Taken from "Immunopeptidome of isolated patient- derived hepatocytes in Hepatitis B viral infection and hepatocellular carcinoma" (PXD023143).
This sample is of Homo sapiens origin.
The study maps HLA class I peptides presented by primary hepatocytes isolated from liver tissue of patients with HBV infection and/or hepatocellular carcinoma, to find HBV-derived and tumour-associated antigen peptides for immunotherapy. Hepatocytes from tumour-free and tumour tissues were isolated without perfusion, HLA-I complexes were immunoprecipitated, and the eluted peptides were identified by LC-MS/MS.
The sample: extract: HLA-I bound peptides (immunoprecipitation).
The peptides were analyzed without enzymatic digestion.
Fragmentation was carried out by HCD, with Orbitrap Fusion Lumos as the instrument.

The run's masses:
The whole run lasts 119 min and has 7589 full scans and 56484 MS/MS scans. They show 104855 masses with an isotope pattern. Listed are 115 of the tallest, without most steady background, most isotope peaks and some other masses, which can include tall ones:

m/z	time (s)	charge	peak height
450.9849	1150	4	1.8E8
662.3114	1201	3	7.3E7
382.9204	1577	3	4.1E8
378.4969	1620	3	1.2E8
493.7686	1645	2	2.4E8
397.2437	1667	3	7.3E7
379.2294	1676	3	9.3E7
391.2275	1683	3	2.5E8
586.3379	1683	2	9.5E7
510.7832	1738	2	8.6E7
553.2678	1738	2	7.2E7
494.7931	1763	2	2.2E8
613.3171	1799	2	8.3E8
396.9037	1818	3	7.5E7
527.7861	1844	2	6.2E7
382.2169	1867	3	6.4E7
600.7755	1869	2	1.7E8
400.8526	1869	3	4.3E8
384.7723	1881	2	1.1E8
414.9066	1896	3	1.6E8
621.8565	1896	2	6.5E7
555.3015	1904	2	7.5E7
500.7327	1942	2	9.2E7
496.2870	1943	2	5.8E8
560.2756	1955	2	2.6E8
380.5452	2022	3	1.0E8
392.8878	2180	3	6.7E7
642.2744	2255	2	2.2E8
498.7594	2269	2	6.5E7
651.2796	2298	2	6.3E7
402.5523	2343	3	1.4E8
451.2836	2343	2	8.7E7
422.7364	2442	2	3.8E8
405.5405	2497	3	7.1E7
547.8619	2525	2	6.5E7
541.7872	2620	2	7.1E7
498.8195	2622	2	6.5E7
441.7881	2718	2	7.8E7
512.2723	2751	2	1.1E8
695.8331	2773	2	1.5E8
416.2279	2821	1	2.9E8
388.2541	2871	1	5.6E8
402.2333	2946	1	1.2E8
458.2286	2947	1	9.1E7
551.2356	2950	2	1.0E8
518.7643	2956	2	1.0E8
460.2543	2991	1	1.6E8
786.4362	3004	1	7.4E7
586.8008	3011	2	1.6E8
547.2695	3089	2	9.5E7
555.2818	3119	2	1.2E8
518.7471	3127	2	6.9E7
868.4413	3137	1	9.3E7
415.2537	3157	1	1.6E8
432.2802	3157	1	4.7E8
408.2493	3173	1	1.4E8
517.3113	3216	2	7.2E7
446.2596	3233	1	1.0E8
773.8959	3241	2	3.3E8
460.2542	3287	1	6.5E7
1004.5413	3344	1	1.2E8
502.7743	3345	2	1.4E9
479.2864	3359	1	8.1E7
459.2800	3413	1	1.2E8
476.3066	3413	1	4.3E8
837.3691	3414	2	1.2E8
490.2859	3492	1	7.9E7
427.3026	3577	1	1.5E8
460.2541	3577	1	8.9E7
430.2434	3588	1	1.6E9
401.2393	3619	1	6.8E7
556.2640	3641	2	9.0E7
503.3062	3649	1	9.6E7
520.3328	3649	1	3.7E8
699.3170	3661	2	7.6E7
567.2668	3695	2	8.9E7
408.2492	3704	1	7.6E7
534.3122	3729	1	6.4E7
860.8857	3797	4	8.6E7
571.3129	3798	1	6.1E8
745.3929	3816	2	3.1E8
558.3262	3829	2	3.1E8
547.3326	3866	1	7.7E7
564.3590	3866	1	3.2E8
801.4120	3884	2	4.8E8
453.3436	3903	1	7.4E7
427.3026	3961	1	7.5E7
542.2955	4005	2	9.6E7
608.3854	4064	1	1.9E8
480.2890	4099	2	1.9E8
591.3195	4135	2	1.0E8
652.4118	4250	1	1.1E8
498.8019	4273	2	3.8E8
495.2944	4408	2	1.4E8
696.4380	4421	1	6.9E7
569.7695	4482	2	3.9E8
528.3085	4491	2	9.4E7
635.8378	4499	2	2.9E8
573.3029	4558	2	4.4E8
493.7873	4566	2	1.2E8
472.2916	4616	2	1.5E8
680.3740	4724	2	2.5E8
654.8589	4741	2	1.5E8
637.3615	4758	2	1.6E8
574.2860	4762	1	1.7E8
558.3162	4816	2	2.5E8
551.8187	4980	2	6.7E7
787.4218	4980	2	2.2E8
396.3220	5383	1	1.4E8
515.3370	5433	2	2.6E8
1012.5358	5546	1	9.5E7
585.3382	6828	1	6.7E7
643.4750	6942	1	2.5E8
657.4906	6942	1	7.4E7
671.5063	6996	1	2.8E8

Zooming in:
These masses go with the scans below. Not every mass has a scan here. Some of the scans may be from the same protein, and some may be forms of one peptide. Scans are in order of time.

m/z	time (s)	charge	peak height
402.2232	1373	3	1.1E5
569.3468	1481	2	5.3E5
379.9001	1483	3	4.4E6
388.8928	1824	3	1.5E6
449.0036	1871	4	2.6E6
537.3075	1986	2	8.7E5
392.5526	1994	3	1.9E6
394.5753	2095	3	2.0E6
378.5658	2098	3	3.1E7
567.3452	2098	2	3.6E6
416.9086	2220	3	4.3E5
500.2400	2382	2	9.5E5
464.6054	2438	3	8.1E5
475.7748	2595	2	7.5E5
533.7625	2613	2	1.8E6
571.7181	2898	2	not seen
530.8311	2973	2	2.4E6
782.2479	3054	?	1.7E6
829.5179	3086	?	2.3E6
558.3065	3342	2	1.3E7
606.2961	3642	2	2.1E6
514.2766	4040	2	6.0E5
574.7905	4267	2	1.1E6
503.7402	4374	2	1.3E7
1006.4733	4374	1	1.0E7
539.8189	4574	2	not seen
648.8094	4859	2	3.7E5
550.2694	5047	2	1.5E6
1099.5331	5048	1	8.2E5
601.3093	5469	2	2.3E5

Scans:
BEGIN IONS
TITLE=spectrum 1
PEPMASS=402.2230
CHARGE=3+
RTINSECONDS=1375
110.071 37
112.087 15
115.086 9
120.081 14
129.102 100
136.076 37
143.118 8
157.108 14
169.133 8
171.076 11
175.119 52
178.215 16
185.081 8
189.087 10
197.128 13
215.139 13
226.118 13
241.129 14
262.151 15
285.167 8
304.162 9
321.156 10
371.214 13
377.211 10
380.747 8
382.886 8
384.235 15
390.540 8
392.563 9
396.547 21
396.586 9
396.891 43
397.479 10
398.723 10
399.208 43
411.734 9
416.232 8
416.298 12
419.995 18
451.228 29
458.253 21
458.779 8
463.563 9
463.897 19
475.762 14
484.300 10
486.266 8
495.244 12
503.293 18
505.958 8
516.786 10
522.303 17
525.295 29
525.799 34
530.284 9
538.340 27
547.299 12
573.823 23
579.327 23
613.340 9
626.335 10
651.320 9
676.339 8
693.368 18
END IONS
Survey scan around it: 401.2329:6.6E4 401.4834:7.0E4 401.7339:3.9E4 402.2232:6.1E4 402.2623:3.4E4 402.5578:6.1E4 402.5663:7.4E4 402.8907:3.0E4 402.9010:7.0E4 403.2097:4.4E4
Assignment: RQNINKFER [very strong]
Assigned peaks:
112.087,R-NH3 immonium
120.081,F immonium
157.108,y1-H2O
175.119,y1
226.118,y3^2
285.167,b2
304.162,y2
371.214,a3
396.547,parent-NH3^3
399.208,b3
451.228,y3
579.327,y4
626.335,b5
676.339,y5-NH3
693.368,y5

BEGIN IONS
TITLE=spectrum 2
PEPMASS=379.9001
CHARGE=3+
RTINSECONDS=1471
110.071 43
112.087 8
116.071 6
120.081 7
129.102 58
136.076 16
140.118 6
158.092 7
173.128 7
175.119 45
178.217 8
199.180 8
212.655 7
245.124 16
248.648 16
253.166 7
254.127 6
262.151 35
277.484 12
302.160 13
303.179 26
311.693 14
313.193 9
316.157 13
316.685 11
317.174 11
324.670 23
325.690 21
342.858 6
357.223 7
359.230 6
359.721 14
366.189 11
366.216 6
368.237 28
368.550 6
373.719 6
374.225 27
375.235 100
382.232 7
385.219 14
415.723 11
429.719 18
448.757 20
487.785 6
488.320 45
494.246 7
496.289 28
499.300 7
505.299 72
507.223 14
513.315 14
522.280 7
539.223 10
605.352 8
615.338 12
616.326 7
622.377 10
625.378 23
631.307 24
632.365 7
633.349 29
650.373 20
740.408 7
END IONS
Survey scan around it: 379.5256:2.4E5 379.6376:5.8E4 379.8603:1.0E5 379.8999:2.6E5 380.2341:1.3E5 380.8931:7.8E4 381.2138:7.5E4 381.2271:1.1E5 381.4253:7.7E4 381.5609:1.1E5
Assignment: KIRDHLISR [very strong]
Assigned peaks:
110.071,H immonium
112.087,R-NH3 immonium
158.092,y1-NH3
175.119,y1
245.124,y2-NH3
248.648,b4-NH3^2
262.151,y2
313.193,y5^2
316.685,b5-H2O^2
317.174,b5-NH3^2
325.690,b5^2
357.223,y3-H2O
373.719,b6-NH3^2
374.225,parent-NH3^3
375.235,y3
382.232,b6^2
385.219,int(IRD)
448.757,y7^2
488.320,y4
496.289,b4-NH3
505.299,y8^2
513.315,b4
522.280,int(IRDH)
622.377,a5
625.378,y5
632.365,b5-H2O
633.349,b5-NH3
650.373,b5
740.408,y6

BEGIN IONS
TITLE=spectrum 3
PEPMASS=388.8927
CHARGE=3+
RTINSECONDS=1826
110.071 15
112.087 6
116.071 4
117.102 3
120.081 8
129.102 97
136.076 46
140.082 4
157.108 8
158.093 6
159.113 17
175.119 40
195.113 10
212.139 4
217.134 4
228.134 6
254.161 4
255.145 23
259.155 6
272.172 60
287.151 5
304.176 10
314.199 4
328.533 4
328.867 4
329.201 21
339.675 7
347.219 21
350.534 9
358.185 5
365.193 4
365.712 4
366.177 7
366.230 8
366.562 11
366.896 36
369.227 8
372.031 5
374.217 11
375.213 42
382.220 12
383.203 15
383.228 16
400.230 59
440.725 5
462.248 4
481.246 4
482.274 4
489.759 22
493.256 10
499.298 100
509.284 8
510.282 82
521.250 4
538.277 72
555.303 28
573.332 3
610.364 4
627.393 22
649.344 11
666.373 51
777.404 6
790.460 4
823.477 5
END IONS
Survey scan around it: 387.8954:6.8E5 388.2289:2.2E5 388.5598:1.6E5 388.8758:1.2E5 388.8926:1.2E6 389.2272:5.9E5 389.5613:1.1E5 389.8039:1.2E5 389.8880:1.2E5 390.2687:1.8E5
Assignment: RFAYKVQPR [very strong]
Assigned peaks:
112.087,R-NH3 immonium
120.081,F immonium
136.076,Y immonium
157.108,y1-H2O
158.093,y1-NH3
175.119,y1
228.134,int(VQ)
254.161,y2-H2O
255.145,y2-NH3
272.172,y2
287.151,b2-NH3
304.176,b2
314.199,y5^2
347.219,a3
358.185,b3-NH3
374.217,b6-H2O^2
375.213,b3
382.220,y3-H2O
383.203,y3-NH3
383.228,b6^2
400.230,y3
482.274,y4-NH3
499.298,y4
510.282,a4
521.250,b4-NH3
538.277,b4
610.364,y5-NH3
627.393,y5
649.344,b5-NH3
666.373,b5
790.460,y6

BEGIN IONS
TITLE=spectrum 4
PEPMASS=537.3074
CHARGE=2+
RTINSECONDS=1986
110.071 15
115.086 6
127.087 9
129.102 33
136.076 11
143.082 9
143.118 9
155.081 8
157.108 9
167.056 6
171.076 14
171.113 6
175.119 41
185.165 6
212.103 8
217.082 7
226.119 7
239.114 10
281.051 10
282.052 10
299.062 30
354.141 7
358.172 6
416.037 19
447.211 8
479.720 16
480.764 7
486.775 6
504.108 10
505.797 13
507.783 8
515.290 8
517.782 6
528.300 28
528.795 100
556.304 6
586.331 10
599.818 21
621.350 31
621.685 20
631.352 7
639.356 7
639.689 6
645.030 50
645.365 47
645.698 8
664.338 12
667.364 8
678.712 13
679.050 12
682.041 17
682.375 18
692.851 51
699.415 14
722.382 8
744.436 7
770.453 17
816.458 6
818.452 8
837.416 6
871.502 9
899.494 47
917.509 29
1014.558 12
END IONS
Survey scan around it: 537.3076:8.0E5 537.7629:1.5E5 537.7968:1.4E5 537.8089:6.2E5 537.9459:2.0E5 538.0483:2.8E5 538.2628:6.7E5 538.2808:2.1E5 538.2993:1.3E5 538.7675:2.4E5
Assignment: RTQSLLAER [very strong]
Assigned peaks:
157.108,y1-H2O
175.119,y1
358.172,y3-NH3
528.300,parent-H2O^2
528.795,parent-NH3^2
586.331,b5
699.415,b6
770.453,b7
816.458,y7
871.502,a8
899.494,b8
917.509,y8

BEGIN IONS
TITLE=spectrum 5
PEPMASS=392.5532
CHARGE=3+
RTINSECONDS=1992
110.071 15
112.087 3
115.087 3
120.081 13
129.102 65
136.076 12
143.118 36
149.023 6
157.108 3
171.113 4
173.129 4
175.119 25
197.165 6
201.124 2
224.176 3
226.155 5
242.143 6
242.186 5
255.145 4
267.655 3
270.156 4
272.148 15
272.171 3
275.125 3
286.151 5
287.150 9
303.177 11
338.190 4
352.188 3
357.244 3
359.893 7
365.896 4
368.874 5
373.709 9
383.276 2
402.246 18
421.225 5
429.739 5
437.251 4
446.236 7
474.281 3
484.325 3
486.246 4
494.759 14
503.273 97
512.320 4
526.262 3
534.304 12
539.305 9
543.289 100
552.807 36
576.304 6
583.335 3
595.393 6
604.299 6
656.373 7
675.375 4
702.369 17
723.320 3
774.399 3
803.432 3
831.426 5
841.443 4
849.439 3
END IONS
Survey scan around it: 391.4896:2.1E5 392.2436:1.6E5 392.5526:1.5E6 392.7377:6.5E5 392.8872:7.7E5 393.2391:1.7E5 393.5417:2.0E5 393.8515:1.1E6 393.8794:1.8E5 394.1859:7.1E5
Assignment: AVFRYHVQR [very strong]
Assigned peaks:
110.071,H immonium
112.087,R-NH3 immonium
120.081,F immonium
136.076,Y immonium
143.118,a2
157.108,y1-H2O
171.113,b2
175.119,y1
270.156,y4^2
286.151,y2-NH3
303.177,y2
368.874,y8^3
402.246,y3
421.225,y6-NH3^2
429.739,y6^2
474.281,b4
494.759,y7-NH3^2
503.273,y7^2
539.305,y4
552.807,y8^2
604.299,int(FRYH)
702.369,y5
774.399,b6
841.443,y6-NH3

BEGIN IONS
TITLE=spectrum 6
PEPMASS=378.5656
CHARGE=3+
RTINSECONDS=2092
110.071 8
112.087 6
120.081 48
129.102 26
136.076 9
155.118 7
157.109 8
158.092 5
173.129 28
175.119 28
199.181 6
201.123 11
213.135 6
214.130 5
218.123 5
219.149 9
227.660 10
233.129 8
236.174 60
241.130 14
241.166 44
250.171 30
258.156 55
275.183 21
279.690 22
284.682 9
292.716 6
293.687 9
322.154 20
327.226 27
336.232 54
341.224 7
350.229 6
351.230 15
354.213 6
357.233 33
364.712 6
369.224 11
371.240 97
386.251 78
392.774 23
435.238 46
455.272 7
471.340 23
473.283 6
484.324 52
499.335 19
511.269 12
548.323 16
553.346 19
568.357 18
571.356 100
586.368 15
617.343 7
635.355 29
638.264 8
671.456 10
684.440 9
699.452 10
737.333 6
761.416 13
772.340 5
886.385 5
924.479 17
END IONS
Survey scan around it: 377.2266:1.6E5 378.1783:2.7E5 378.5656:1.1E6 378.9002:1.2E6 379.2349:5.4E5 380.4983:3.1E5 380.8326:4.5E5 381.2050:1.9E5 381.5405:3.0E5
Assignment: RTKLSLIM(+15.99)R [very strong]
Assigned peaks:
112.087,R-NH3 immonium
157.109,y1-H2O
158.092,y1-NH3
175.119,y1
218.123,y3^2
241.130,b2-NH3
241.166,b4-H2O^2
250.171,b4^2
258.156,b2
284.682,b5-H2O^2
293.687,b5^2
322.154,y2
341.224,b6-H2O^2
350.229,b6^2
357.233,parent-CH4SO^3
369.224,b3-NH3
371.240,y3-CH4SO
386.251,b3
435.238,y3
471.340,a4
484.324,y4-CH4SO
499.335,b4
548.323,y4
568.357,b5-H2O
571.356,y5-CH4SO
586.368,b5
617.343,y5-H2O
635.355,y5
671.456,a6
684.440,y6-CH4SO
699.452,b6

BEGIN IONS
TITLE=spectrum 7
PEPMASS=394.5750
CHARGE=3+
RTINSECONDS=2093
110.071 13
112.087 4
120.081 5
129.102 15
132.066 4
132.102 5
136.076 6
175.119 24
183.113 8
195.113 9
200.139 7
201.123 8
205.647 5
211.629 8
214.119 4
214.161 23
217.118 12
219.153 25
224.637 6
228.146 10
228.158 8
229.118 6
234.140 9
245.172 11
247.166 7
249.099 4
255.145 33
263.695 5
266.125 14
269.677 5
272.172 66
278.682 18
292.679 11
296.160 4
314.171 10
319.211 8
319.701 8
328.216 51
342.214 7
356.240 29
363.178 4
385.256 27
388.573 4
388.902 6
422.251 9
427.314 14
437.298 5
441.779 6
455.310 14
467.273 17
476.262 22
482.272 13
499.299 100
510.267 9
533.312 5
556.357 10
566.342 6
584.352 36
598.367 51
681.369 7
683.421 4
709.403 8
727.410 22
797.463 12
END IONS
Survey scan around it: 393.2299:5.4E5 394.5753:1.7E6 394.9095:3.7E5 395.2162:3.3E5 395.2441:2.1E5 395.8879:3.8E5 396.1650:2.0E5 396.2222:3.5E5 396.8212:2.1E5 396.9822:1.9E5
Assignment: RAKVEVNIPR [very strong]
Assigned peaks:
112.087,R-NH3 immonium
175.119,y1
200.139,int(AK)
201.123,int(VE-CO)
214.119,int(VN)
219.153,b4-H2O^2
228.146,b2
228.158,b4^2
229.118,int(VE)
255.145,y2-NH3
272.172,y2
292.679,b5^2
342.214,b6^2
356.240,b3
385.256,y3
388.573,parent-H2O^3
388.902,parent-NH3^3
427.314,a4
437.298,b4-H2O
455.310,b4
482.272,y4-NH3
499.299,y4
556.357,a5
566.342,b5-H2O
584.352,b5
598.367,y5
683.421,b6
709.403,y6-H2O
727.410,y6
797.463,b7

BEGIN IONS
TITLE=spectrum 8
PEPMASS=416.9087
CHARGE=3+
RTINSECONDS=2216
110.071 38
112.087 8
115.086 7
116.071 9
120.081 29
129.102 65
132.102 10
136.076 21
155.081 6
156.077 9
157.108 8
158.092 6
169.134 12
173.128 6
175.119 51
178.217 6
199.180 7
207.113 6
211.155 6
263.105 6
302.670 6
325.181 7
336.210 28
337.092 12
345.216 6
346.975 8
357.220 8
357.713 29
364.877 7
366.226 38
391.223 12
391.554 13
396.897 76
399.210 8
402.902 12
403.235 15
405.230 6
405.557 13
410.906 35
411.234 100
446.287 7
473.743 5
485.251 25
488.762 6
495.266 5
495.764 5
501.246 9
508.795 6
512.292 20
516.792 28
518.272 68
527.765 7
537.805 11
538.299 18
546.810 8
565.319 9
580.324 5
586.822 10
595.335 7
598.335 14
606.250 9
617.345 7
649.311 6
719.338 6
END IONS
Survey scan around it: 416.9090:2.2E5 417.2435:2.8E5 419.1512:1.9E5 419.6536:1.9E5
Assignment: RVFDMIRRR [very strong]
Assigned peaks:
112.087,R-NH3 immonium
120.081,b2-NH3^2
157.108,y1-H2O
158.092,y1-NH3
175.119,y1
357.713,y5-NH3^2
364.877,y8^3
366.226,y5^2
410.906,parent-H2O^3
411.234,parent-NH3^3
488.762,y7-NH3^2
501.246,b4-NH3
518.272,b4
537.805,b8^2
538.299,y8-NH3^2
546.810,y8^2
649.311,b5

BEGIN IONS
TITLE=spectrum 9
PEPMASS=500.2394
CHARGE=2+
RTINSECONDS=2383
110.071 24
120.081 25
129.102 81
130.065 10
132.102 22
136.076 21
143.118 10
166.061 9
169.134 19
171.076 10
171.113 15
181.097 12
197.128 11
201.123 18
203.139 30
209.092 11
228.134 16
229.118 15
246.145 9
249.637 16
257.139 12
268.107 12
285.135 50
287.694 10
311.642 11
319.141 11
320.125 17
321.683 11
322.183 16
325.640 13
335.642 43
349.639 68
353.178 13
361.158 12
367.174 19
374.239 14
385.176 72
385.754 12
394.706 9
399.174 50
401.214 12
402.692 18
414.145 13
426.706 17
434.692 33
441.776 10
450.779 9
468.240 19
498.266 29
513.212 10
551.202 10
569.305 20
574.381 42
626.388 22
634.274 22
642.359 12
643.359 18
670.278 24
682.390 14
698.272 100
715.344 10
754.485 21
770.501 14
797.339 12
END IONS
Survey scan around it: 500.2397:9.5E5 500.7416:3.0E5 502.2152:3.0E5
Assignment: FHEM(+15.99)HVAL [very strong]
Assigned peaks:
110.071,H immonium
120.081,F immonium
132.102,y1
203.139,y2
257.139,a2
285.135,b2
349.639,b5^2
394.706,y7-CH4SO^2
399.174,b6^2
414.145,int(HEM(+15.99))
426.706,y7^2
434.692,b7^2
468.240,parent-CH4SO^2
513.212,int(EM(+15.99)HV)
551.202,int(HEM(+15.99)H)
634.274,b5-CH4SO
670.278,a5
698.272,b5
715.344,y6
797.339,b6

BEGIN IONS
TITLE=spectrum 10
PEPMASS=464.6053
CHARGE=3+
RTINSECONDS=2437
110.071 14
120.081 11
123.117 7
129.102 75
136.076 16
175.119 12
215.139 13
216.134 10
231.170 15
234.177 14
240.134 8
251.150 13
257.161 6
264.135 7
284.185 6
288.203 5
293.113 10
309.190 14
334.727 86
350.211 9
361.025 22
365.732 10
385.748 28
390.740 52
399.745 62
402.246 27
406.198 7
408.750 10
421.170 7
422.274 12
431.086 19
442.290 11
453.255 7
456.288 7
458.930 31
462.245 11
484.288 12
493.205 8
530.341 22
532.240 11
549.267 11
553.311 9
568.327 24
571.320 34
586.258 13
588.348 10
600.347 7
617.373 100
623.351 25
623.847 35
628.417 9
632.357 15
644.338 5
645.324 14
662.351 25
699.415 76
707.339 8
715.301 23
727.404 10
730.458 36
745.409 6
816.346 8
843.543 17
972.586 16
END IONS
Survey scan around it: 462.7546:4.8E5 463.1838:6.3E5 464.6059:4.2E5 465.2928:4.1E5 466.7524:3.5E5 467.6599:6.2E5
Assignment: KQYELLSKNLR [very strong]
Assigned peaks:
120.081,b2-H2O^2
136.076,Y immonium
175.119,y1
216.134,int(SK)
240.134,b2-NH3
257.161,b2
288.203,y2
293.113,int(YE)
309.190,y5^2
365.732,y6^2
402.246,y3
406.198,int(YEL)
421.170,int(QYE)
422.274,y7^2
458.930,parent-NH3^3
530.341,y4
532.240,b4-NH3
549.267,b4
568.327,y9^2
600.347,y5-NH3
617.373,y5
623.351,y10-H2O^2
623.847,y10-NH3^2
632.357,y10^2
644.338,b5-H2O
645.324,b5-NH3
662.351,b5
730.458,y6
843.543,y7
972.586,y8

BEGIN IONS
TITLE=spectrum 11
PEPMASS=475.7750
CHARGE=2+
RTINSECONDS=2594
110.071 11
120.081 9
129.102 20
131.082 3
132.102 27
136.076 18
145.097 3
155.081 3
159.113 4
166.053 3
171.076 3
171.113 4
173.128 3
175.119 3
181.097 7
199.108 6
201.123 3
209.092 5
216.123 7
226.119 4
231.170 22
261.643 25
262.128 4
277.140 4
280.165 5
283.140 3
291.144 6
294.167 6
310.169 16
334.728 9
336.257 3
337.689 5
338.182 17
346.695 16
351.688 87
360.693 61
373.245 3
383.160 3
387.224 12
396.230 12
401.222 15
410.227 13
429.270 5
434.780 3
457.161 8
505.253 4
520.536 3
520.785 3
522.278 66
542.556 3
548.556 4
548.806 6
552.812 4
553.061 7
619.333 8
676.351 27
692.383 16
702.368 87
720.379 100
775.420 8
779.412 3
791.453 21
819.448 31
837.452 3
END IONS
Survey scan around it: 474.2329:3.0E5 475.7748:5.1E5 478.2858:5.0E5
Assignment: HRIDPTVL [very strong]
Assigned peaks:
110.071,H immonium
132.102,y1
171.113,int(PT-CO)
173.128,int(TV-CO)
181.097,int(PT-H2O)
199.108,int(PT)
201.123,int(TV)
231.170,y2
261.643,b4^2
277.140,b2-NH3
294.167,b2
310.169,b5^2
351.688,b6-H2O^2
360.693,b6^2
401.222,b7-H2O^2
410.227,b7^2
429.270,y4
505.253,b4-NH3
522.278,b4
619.333,b5
692.383,a6
702.368,b6-H2O
720.379,b6
791.453,a7
819.448,b7

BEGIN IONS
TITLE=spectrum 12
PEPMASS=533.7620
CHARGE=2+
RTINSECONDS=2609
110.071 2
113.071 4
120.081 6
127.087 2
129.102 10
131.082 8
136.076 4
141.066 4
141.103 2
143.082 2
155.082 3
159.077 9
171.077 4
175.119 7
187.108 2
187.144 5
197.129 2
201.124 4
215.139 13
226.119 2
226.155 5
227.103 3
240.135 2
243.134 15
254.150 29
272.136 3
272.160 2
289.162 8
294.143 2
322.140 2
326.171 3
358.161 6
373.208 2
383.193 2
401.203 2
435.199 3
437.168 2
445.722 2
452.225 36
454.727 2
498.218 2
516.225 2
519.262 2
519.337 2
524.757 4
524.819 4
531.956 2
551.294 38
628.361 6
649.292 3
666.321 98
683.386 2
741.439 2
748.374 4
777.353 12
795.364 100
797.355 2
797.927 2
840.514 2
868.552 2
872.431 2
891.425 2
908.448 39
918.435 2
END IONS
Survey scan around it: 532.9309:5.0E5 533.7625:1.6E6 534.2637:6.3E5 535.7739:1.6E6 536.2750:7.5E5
Assignment: GTLEDVYNR [very strong]
Assigned peaks:
131.082,a2
136.076,Y immonium
141.066,b2-H2O
159.077,b2
175.119,y1
187.144,int(TL-CO)
197.129,int(TL-H2O)
215.139,int(TL)
243.134,int(LE)
254.150,b3-H2O
272.136,y2-NH3
272.160,b3
289.162,y2
358.161,int(LED)
373.208,a4
383.193,b4-H2O
401.203,b4
435.199,y3-NH3
445.722,y7-H2O^2
452.225,y3
454.727,y7^2
498.218,b5-H2O
516.225,b5
524.757,parent-H2O^2
551.294,y4
649.292,y5-NH3
666.321,y5
777.353,y6-H2O
795.364,y6
891.425,y7-NH3
908.448,y7

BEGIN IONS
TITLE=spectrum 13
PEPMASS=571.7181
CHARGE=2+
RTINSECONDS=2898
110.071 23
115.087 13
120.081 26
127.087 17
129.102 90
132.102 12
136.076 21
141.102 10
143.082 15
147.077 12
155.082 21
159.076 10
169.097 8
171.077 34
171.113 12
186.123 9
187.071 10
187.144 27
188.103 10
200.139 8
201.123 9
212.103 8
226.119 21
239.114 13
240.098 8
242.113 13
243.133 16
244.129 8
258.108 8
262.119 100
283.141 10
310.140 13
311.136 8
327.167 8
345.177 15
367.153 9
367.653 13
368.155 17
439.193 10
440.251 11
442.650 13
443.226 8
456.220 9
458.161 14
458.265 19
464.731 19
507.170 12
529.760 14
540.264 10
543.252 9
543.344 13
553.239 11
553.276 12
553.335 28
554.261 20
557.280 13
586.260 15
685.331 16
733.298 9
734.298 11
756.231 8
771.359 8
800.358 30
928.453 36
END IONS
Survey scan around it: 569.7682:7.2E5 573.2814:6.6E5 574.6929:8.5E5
Assignment: unidentified

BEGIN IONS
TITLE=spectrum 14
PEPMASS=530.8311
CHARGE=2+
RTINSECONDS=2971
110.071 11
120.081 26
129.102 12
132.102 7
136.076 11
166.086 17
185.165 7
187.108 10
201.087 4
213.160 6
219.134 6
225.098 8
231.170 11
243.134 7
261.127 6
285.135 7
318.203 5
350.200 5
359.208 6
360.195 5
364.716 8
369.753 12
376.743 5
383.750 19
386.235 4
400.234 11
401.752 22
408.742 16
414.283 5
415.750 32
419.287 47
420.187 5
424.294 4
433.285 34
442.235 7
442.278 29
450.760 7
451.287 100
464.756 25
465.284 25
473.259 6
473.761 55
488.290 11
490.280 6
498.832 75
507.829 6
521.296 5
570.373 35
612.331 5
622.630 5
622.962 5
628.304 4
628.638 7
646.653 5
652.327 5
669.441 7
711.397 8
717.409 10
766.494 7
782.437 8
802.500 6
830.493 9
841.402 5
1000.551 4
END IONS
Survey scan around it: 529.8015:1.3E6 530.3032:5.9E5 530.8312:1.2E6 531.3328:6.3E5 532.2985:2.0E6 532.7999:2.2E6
Assignment: TRAIKM(+15.99)LVL [very strong]
Assigned peaks:
132.102,y1
213.160,y2-H2O
231.170,y2
350.200,b6-H2O^2
359.208,b6^2
414.283,a4
415.750,b7^2
442.278,b4
465.284,b8^2
498.832,parent-CH4SO^2
570.373,b5
717.409,b6
766.494,b7-CH4SO
802.500,a7
830.493,b7

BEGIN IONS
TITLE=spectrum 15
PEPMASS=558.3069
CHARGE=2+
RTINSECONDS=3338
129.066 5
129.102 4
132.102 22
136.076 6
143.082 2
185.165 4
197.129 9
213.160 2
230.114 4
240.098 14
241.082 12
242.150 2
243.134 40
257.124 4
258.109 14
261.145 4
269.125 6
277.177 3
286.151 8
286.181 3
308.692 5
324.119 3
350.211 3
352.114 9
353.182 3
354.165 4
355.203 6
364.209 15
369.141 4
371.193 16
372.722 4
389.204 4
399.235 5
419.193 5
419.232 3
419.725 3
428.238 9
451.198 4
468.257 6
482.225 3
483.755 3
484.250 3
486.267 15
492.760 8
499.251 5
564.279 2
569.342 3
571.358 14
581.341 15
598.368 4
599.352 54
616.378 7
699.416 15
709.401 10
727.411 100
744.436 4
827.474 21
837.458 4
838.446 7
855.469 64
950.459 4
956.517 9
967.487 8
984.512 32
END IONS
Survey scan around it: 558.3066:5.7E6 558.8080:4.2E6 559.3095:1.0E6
Assignment: ERISLQQEL [very strong]
Assigned peaks:
132.102,y1
230.114,int(QE-CO)
240.098,int(QE-H2O)
242.150,int(LQ)
243.134,y2-H2O
257.124,int(QQ)
258.109,int(QE)
261.145,y2
269.125,b2-NH3
286.151,b2
355.203,b6-H2O^2
364.209,b6^2
371.193,y3-H2O
389.204,y3
399.235,b3
419.232,b7-H2O^2
419.725,b7-NH3^2
428.238,b7^2
468.257,b4-H2O
483.755,b8-H2O^2
484.250,b8-NH3^2
486.267,b4
492.760,b8^2
499.251,y4-H2O
571.358,a5
581.341,b5-H2O
599.352,b5
699.416,a6
709.401,b6-H2O
727.411,b6
827.474,a7
837.458,b7-H2O
838.446,b7-NH3
855.469,b7
956.517,a8
967.487,b8-NH3
984.512,b8

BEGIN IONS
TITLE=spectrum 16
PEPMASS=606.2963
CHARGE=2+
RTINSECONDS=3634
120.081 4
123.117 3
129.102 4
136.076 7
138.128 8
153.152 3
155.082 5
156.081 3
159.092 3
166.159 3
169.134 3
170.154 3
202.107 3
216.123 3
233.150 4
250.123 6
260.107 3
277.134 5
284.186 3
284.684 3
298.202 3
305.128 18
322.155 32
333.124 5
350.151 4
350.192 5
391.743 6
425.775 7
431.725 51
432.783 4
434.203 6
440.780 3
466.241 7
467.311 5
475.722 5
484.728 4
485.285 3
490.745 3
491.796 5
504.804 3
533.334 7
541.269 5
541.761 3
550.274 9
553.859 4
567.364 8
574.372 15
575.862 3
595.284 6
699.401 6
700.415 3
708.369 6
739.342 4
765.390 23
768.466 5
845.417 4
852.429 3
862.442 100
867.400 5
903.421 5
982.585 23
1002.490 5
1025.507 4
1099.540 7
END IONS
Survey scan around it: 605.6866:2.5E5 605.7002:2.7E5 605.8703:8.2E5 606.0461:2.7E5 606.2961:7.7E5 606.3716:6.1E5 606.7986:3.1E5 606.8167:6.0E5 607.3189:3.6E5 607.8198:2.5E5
Assignment: WYPGLEQRY [very strong]
Assigned peaks:
136.076,Y immonium
155.082,int(PG)
159.092,W immonium
322.155,a2
350.151,b2
431.725,y7^2
466.241,y3
595.284,y4
708.369,y5
765.390,y6
845.417,y7-NH3
862.442,y7
1025.507,y8

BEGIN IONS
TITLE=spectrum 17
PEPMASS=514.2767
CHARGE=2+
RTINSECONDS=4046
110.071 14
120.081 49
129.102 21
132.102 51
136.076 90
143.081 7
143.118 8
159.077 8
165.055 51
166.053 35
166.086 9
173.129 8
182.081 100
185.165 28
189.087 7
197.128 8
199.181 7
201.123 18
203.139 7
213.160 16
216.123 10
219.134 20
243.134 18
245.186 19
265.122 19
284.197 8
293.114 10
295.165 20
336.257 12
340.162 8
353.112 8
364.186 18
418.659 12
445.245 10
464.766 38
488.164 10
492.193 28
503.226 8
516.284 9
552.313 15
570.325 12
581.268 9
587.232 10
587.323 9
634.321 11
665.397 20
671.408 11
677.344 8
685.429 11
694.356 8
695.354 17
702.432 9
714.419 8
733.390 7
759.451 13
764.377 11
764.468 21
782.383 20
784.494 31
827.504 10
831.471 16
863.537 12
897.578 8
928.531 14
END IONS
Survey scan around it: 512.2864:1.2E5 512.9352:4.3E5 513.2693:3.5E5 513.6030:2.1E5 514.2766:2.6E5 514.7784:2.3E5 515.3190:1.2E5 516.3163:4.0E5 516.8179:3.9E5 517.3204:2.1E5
Assignment: LVAAQSYLY [very strong]
Assigned peaks:
136.076,Y immonium
182.081,y1
185.165,a2
213.160,b2
284.197,b3
295.165,y2
364.186,int(SYL)
552.313,b6-H2O
570.325,b6
733.390,b7

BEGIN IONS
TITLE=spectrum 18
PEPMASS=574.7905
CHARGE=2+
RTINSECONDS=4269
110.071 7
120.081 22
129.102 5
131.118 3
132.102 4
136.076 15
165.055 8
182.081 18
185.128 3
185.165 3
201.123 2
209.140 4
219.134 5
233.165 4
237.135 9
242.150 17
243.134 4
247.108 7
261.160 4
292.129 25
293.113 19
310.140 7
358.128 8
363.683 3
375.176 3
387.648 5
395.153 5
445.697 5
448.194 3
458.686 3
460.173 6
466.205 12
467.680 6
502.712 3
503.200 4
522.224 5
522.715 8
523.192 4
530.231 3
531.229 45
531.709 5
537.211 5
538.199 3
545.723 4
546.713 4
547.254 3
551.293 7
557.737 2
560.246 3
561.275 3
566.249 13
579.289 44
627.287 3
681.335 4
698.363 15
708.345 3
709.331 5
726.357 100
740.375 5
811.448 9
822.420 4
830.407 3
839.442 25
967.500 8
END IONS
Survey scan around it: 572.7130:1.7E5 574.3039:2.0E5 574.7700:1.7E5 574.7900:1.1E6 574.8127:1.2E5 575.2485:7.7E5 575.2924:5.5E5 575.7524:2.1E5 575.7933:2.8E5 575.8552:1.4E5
Assignment: HVNDLFLQY [very strong]
Assigned peaks:
110.071,H immonium
120.081,F immonium
136.076,Y immonium
182.081,y1
209.140,a2
233.165,int(LF-CO)
237.135,b2
242.150,int(LQ)
261.160,int(LF)
292.129,y2-H2O
293.113,y2-NH3
310.140,y2
363.683,b6^2
448.194,b4-H2O
466.205,b4
551.293,a5
561.275,b5-H2O
579.289,b5
698.363,a6
708.345,b6-H2O
709.331,b6-NH3
726.357,b6
811.448,a7
822.420,b7-NH3
839.442,b7
967.500,b8

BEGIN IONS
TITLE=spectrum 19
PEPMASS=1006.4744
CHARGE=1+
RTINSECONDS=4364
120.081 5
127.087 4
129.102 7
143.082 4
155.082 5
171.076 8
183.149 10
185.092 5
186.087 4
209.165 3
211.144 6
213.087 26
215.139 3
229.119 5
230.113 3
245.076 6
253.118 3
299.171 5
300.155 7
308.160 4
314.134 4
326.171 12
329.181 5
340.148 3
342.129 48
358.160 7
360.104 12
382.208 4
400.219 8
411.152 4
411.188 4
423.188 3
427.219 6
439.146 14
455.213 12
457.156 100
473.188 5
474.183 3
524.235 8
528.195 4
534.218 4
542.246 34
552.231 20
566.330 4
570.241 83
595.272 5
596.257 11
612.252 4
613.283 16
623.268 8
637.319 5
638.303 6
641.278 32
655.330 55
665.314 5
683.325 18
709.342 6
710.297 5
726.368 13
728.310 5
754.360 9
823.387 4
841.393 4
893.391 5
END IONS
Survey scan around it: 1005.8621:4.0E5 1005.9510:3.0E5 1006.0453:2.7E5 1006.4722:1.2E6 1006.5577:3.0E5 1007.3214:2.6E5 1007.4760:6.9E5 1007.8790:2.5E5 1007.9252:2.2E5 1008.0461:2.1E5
Assignment: LPDEDLASF [very strong]
Assigned peaks:
120.081,F immonium
183.149,a2
211.144,b2
253.118,y2
300.155,int(DLA)
326.171,b3
340.148,int(EDL-H2O)
342.129,int(PDE)
358.160,int(EDL)
360.104,int(DED)
427.219,a4
455.213,b4
457.156,int(PDED)
473.188,int(DEDL)
542.246,a5
552.231,b5-H2O
570.241,b5
641.278,int(PDEDLA)
655.330,a6
665.314,b6-H2O
683.325,b6
726.368,a7
754.360,b7
823.387,b8-H2O
841.393,b8
893.391,y8

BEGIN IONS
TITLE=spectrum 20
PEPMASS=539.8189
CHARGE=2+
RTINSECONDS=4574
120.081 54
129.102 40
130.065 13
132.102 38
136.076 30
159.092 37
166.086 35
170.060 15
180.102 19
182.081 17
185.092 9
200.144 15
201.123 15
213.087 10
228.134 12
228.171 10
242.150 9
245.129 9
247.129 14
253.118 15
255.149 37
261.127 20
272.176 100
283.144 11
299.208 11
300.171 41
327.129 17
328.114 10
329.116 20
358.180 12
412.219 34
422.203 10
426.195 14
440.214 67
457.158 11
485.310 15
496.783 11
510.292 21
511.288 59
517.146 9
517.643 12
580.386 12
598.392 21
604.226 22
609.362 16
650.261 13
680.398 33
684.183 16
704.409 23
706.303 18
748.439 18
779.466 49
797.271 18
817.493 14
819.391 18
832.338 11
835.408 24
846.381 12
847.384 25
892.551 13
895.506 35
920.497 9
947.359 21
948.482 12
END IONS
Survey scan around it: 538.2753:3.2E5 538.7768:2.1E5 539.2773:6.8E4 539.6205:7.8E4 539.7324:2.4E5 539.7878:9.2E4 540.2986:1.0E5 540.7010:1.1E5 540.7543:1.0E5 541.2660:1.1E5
Assignment: WLVAVKSLY [very strong]
Assigned peaks:
136.076,Y immonium
159.092,W immonium
182.081,y1
272.176,a2
299.208,int(AVK)
300.171,b2
510.292,y4
609.362,y5
680.398,y6
779.466,y7
892.551,y8

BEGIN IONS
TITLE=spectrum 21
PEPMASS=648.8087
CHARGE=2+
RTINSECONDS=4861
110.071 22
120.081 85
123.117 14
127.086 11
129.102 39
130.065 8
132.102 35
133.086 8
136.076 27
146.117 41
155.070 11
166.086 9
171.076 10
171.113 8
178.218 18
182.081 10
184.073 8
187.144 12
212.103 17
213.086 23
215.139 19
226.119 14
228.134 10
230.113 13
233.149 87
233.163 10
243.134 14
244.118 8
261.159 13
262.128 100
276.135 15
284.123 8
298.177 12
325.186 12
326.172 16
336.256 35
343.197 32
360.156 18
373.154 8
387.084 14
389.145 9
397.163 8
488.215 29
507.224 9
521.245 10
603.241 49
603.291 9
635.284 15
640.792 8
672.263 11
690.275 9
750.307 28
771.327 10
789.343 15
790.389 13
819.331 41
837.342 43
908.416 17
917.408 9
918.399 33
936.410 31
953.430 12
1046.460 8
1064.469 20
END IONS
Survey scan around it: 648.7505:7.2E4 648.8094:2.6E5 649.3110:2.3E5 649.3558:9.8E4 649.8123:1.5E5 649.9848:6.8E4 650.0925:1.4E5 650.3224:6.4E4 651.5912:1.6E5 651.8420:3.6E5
Assignment: FPDFQDSVQTL [very strong]
Assigned peaks:
120.081,F immonium
132.102,y1
215.139,y2-H2O
233.149,y2
343.197,y3-H2O
360.156,b3
488.215,int(PDFQ)
507.224,b4
603.241,int(PDFQD)
635.284,b5
690.275,int(PDFQDS)
750.307,b6
790.389,y7
819.331,b7-H2O
837.342,b7
908.416,a8
918.399,b8-H2O
936.410,b8
1046.460,b9-H2O
1064.469,b9

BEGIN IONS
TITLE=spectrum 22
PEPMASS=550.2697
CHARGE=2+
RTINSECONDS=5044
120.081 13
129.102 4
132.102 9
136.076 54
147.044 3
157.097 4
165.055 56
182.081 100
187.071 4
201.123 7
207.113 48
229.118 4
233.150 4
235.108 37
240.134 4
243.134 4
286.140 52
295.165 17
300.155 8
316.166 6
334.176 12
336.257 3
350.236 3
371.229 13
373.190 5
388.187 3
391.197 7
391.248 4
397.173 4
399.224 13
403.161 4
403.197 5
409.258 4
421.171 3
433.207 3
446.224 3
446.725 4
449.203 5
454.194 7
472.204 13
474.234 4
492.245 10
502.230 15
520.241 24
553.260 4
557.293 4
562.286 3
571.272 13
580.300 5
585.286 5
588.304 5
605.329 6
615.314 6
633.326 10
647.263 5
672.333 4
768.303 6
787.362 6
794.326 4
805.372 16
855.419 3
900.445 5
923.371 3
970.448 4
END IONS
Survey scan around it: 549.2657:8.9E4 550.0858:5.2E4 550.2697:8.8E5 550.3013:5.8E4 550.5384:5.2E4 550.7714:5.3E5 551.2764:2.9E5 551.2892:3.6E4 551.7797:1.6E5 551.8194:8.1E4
Assignment: SFVGEIGDLY [very strong]
Assigned peaks:
120.081,F immonium
129.102,int(VG-CO)
136.076,Y immonium
157.097,int(VG)
182.081,y1
187.071,int(GE)
201.123,int(DL-CO)
207.113,a2
229.118,int(DL)
235.108,b2
243.134,int(EI)
286.140,int(VGE)
295.165,y2
300.155,int(GEI)
316.166,b3-H2O
334.176,b3
373.190,b4-H2O
391.197,b4
399.224,int(VGEI)
433.207,int(FVGE)
449.203,y4-H2O
492.245,a5
502.230,b5-H2O
520.241,b5
562.286,y5-H2O
580.300,y5
605.329,a6
615.314,b6-H2O
633.326,b6
672.333,b7-H2O
787.362,b8-H2O
805.372,b8
900.445,b9-H2O

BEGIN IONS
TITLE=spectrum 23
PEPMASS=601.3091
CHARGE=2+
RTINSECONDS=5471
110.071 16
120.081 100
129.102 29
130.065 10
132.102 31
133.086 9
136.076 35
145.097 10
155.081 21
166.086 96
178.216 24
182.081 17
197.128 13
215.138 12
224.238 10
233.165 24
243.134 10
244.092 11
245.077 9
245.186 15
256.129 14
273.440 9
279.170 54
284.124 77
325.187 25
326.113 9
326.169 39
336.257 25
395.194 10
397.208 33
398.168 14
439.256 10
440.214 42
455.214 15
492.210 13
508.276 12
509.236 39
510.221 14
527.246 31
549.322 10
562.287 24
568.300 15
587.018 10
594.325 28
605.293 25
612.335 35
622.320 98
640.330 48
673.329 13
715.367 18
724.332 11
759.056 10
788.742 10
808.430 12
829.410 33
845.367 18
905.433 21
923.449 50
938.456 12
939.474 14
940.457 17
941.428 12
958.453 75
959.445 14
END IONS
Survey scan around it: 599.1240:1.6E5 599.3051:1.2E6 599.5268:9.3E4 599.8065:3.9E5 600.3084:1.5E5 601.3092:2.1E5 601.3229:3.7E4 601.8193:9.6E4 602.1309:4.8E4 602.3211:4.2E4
Assignment: NPIDSLPGELF [very strong]
Assigned peaks:
120.081,F immonium
166.086,y1
279.170,y2
284.124,int(PGE)
325.187,b3
326.169,int(PID)
397.208,int(LPGE)
440.214,b4
509.236,b5-H2O
510.221,b5-NH3
527.246,b5
562.287,y5
612.335,a6
622.320,b6-H2O
640.330,b6
905.433,b9-H2O
923.449,b9

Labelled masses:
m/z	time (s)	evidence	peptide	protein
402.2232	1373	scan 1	RQNINKFER	WIZ
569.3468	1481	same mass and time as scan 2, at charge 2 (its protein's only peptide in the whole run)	KIRDHLISR	ABCG5 (rests on one peptide)
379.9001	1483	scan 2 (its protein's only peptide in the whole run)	KIRDHLISR	ABCG5 (rests on one peptide)
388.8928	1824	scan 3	RFAYKVQPR	MPC1
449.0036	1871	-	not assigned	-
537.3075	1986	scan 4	RTQSLLAER	GLTPD2
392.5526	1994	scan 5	AVFRYHVQR	VPS18
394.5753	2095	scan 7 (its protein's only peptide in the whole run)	RAKVEVNIPR	PELO (rests on one peptide)
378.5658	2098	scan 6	RTKLSLIM(+15.99)R	FMR1
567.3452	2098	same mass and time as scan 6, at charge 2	RTKLSLIM(+15.99)R	FMR1
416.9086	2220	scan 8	RVFDMIRRR	EIF4A3
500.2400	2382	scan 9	FHEM(+15.99)HVAL	TRAF7
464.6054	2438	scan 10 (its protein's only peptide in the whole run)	KQYELLSKNLR	SLFN5 (rests on one peptide)
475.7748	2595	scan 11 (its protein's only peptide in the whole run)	HRIDPTVL	PTPMT1 (rests on one peptide)
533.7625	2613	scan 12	GTLEDVYNR	GLTPD2
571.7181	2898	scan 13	not assigned	-
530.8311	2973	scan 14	TRAIKM(+15.99)LVL	EIF4A3
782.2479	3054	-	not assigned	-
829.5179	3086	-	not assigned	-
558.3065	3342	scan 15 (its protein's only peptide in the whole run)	ERISLQQEL	GOLGA4 (rests on one peptide)
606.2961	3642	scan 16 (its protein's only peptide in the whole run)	WYPGLEQRY	SLC5A9 (rests on one peptide)
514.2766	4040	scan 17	LVAAQSYLY	TRAF7
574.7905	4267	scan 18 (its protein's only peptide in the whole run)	HVNDLFLQY	RPGRIP1L (rests on one peptide)
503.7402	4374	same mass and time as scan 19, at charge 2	LPDEDLASF	FAM120A
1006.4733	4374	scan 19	LPDEDLASF	FAM120A
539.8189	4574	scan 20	WLVAVKSLY	COLGALT1
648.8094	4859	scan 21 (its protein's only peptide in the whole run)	FPDFQDSVQTL	NAB1 (rests on one peptide)
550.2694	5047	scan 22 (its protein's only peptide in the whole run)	SFVGEIGDLY	APCS (rests on one peptide)
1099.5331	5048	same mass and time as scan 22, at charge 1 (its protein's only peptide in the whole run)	SFVGEIGDLY	APCS (rests on one peptide)
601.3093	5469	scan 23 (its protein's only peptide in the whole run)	NPIDSLPGELF	SAMTOR (rests on one peptide)

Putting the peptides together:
- Scans 4 and 12: 2 peptides of Glycolipid transfer protein domain-containing protein 2 (GLTPD2, A6NH11). These scans cover residues 269-285 of its 291 residues.
- Scans 8 and 14: 2 peptides of Eukaryotic initiation factor 4A-III (EIF4A3, P38919). These scans cover residues 166-174 and 178-186 of its 411 residues.
- Scans 9 and 17: 2 peptides of E3 ubiquitin-protein ligase TRAF7 (TRAF7, Q6Q0C0). These scans cover residues 298-305 and 526-534 of its 670 residues.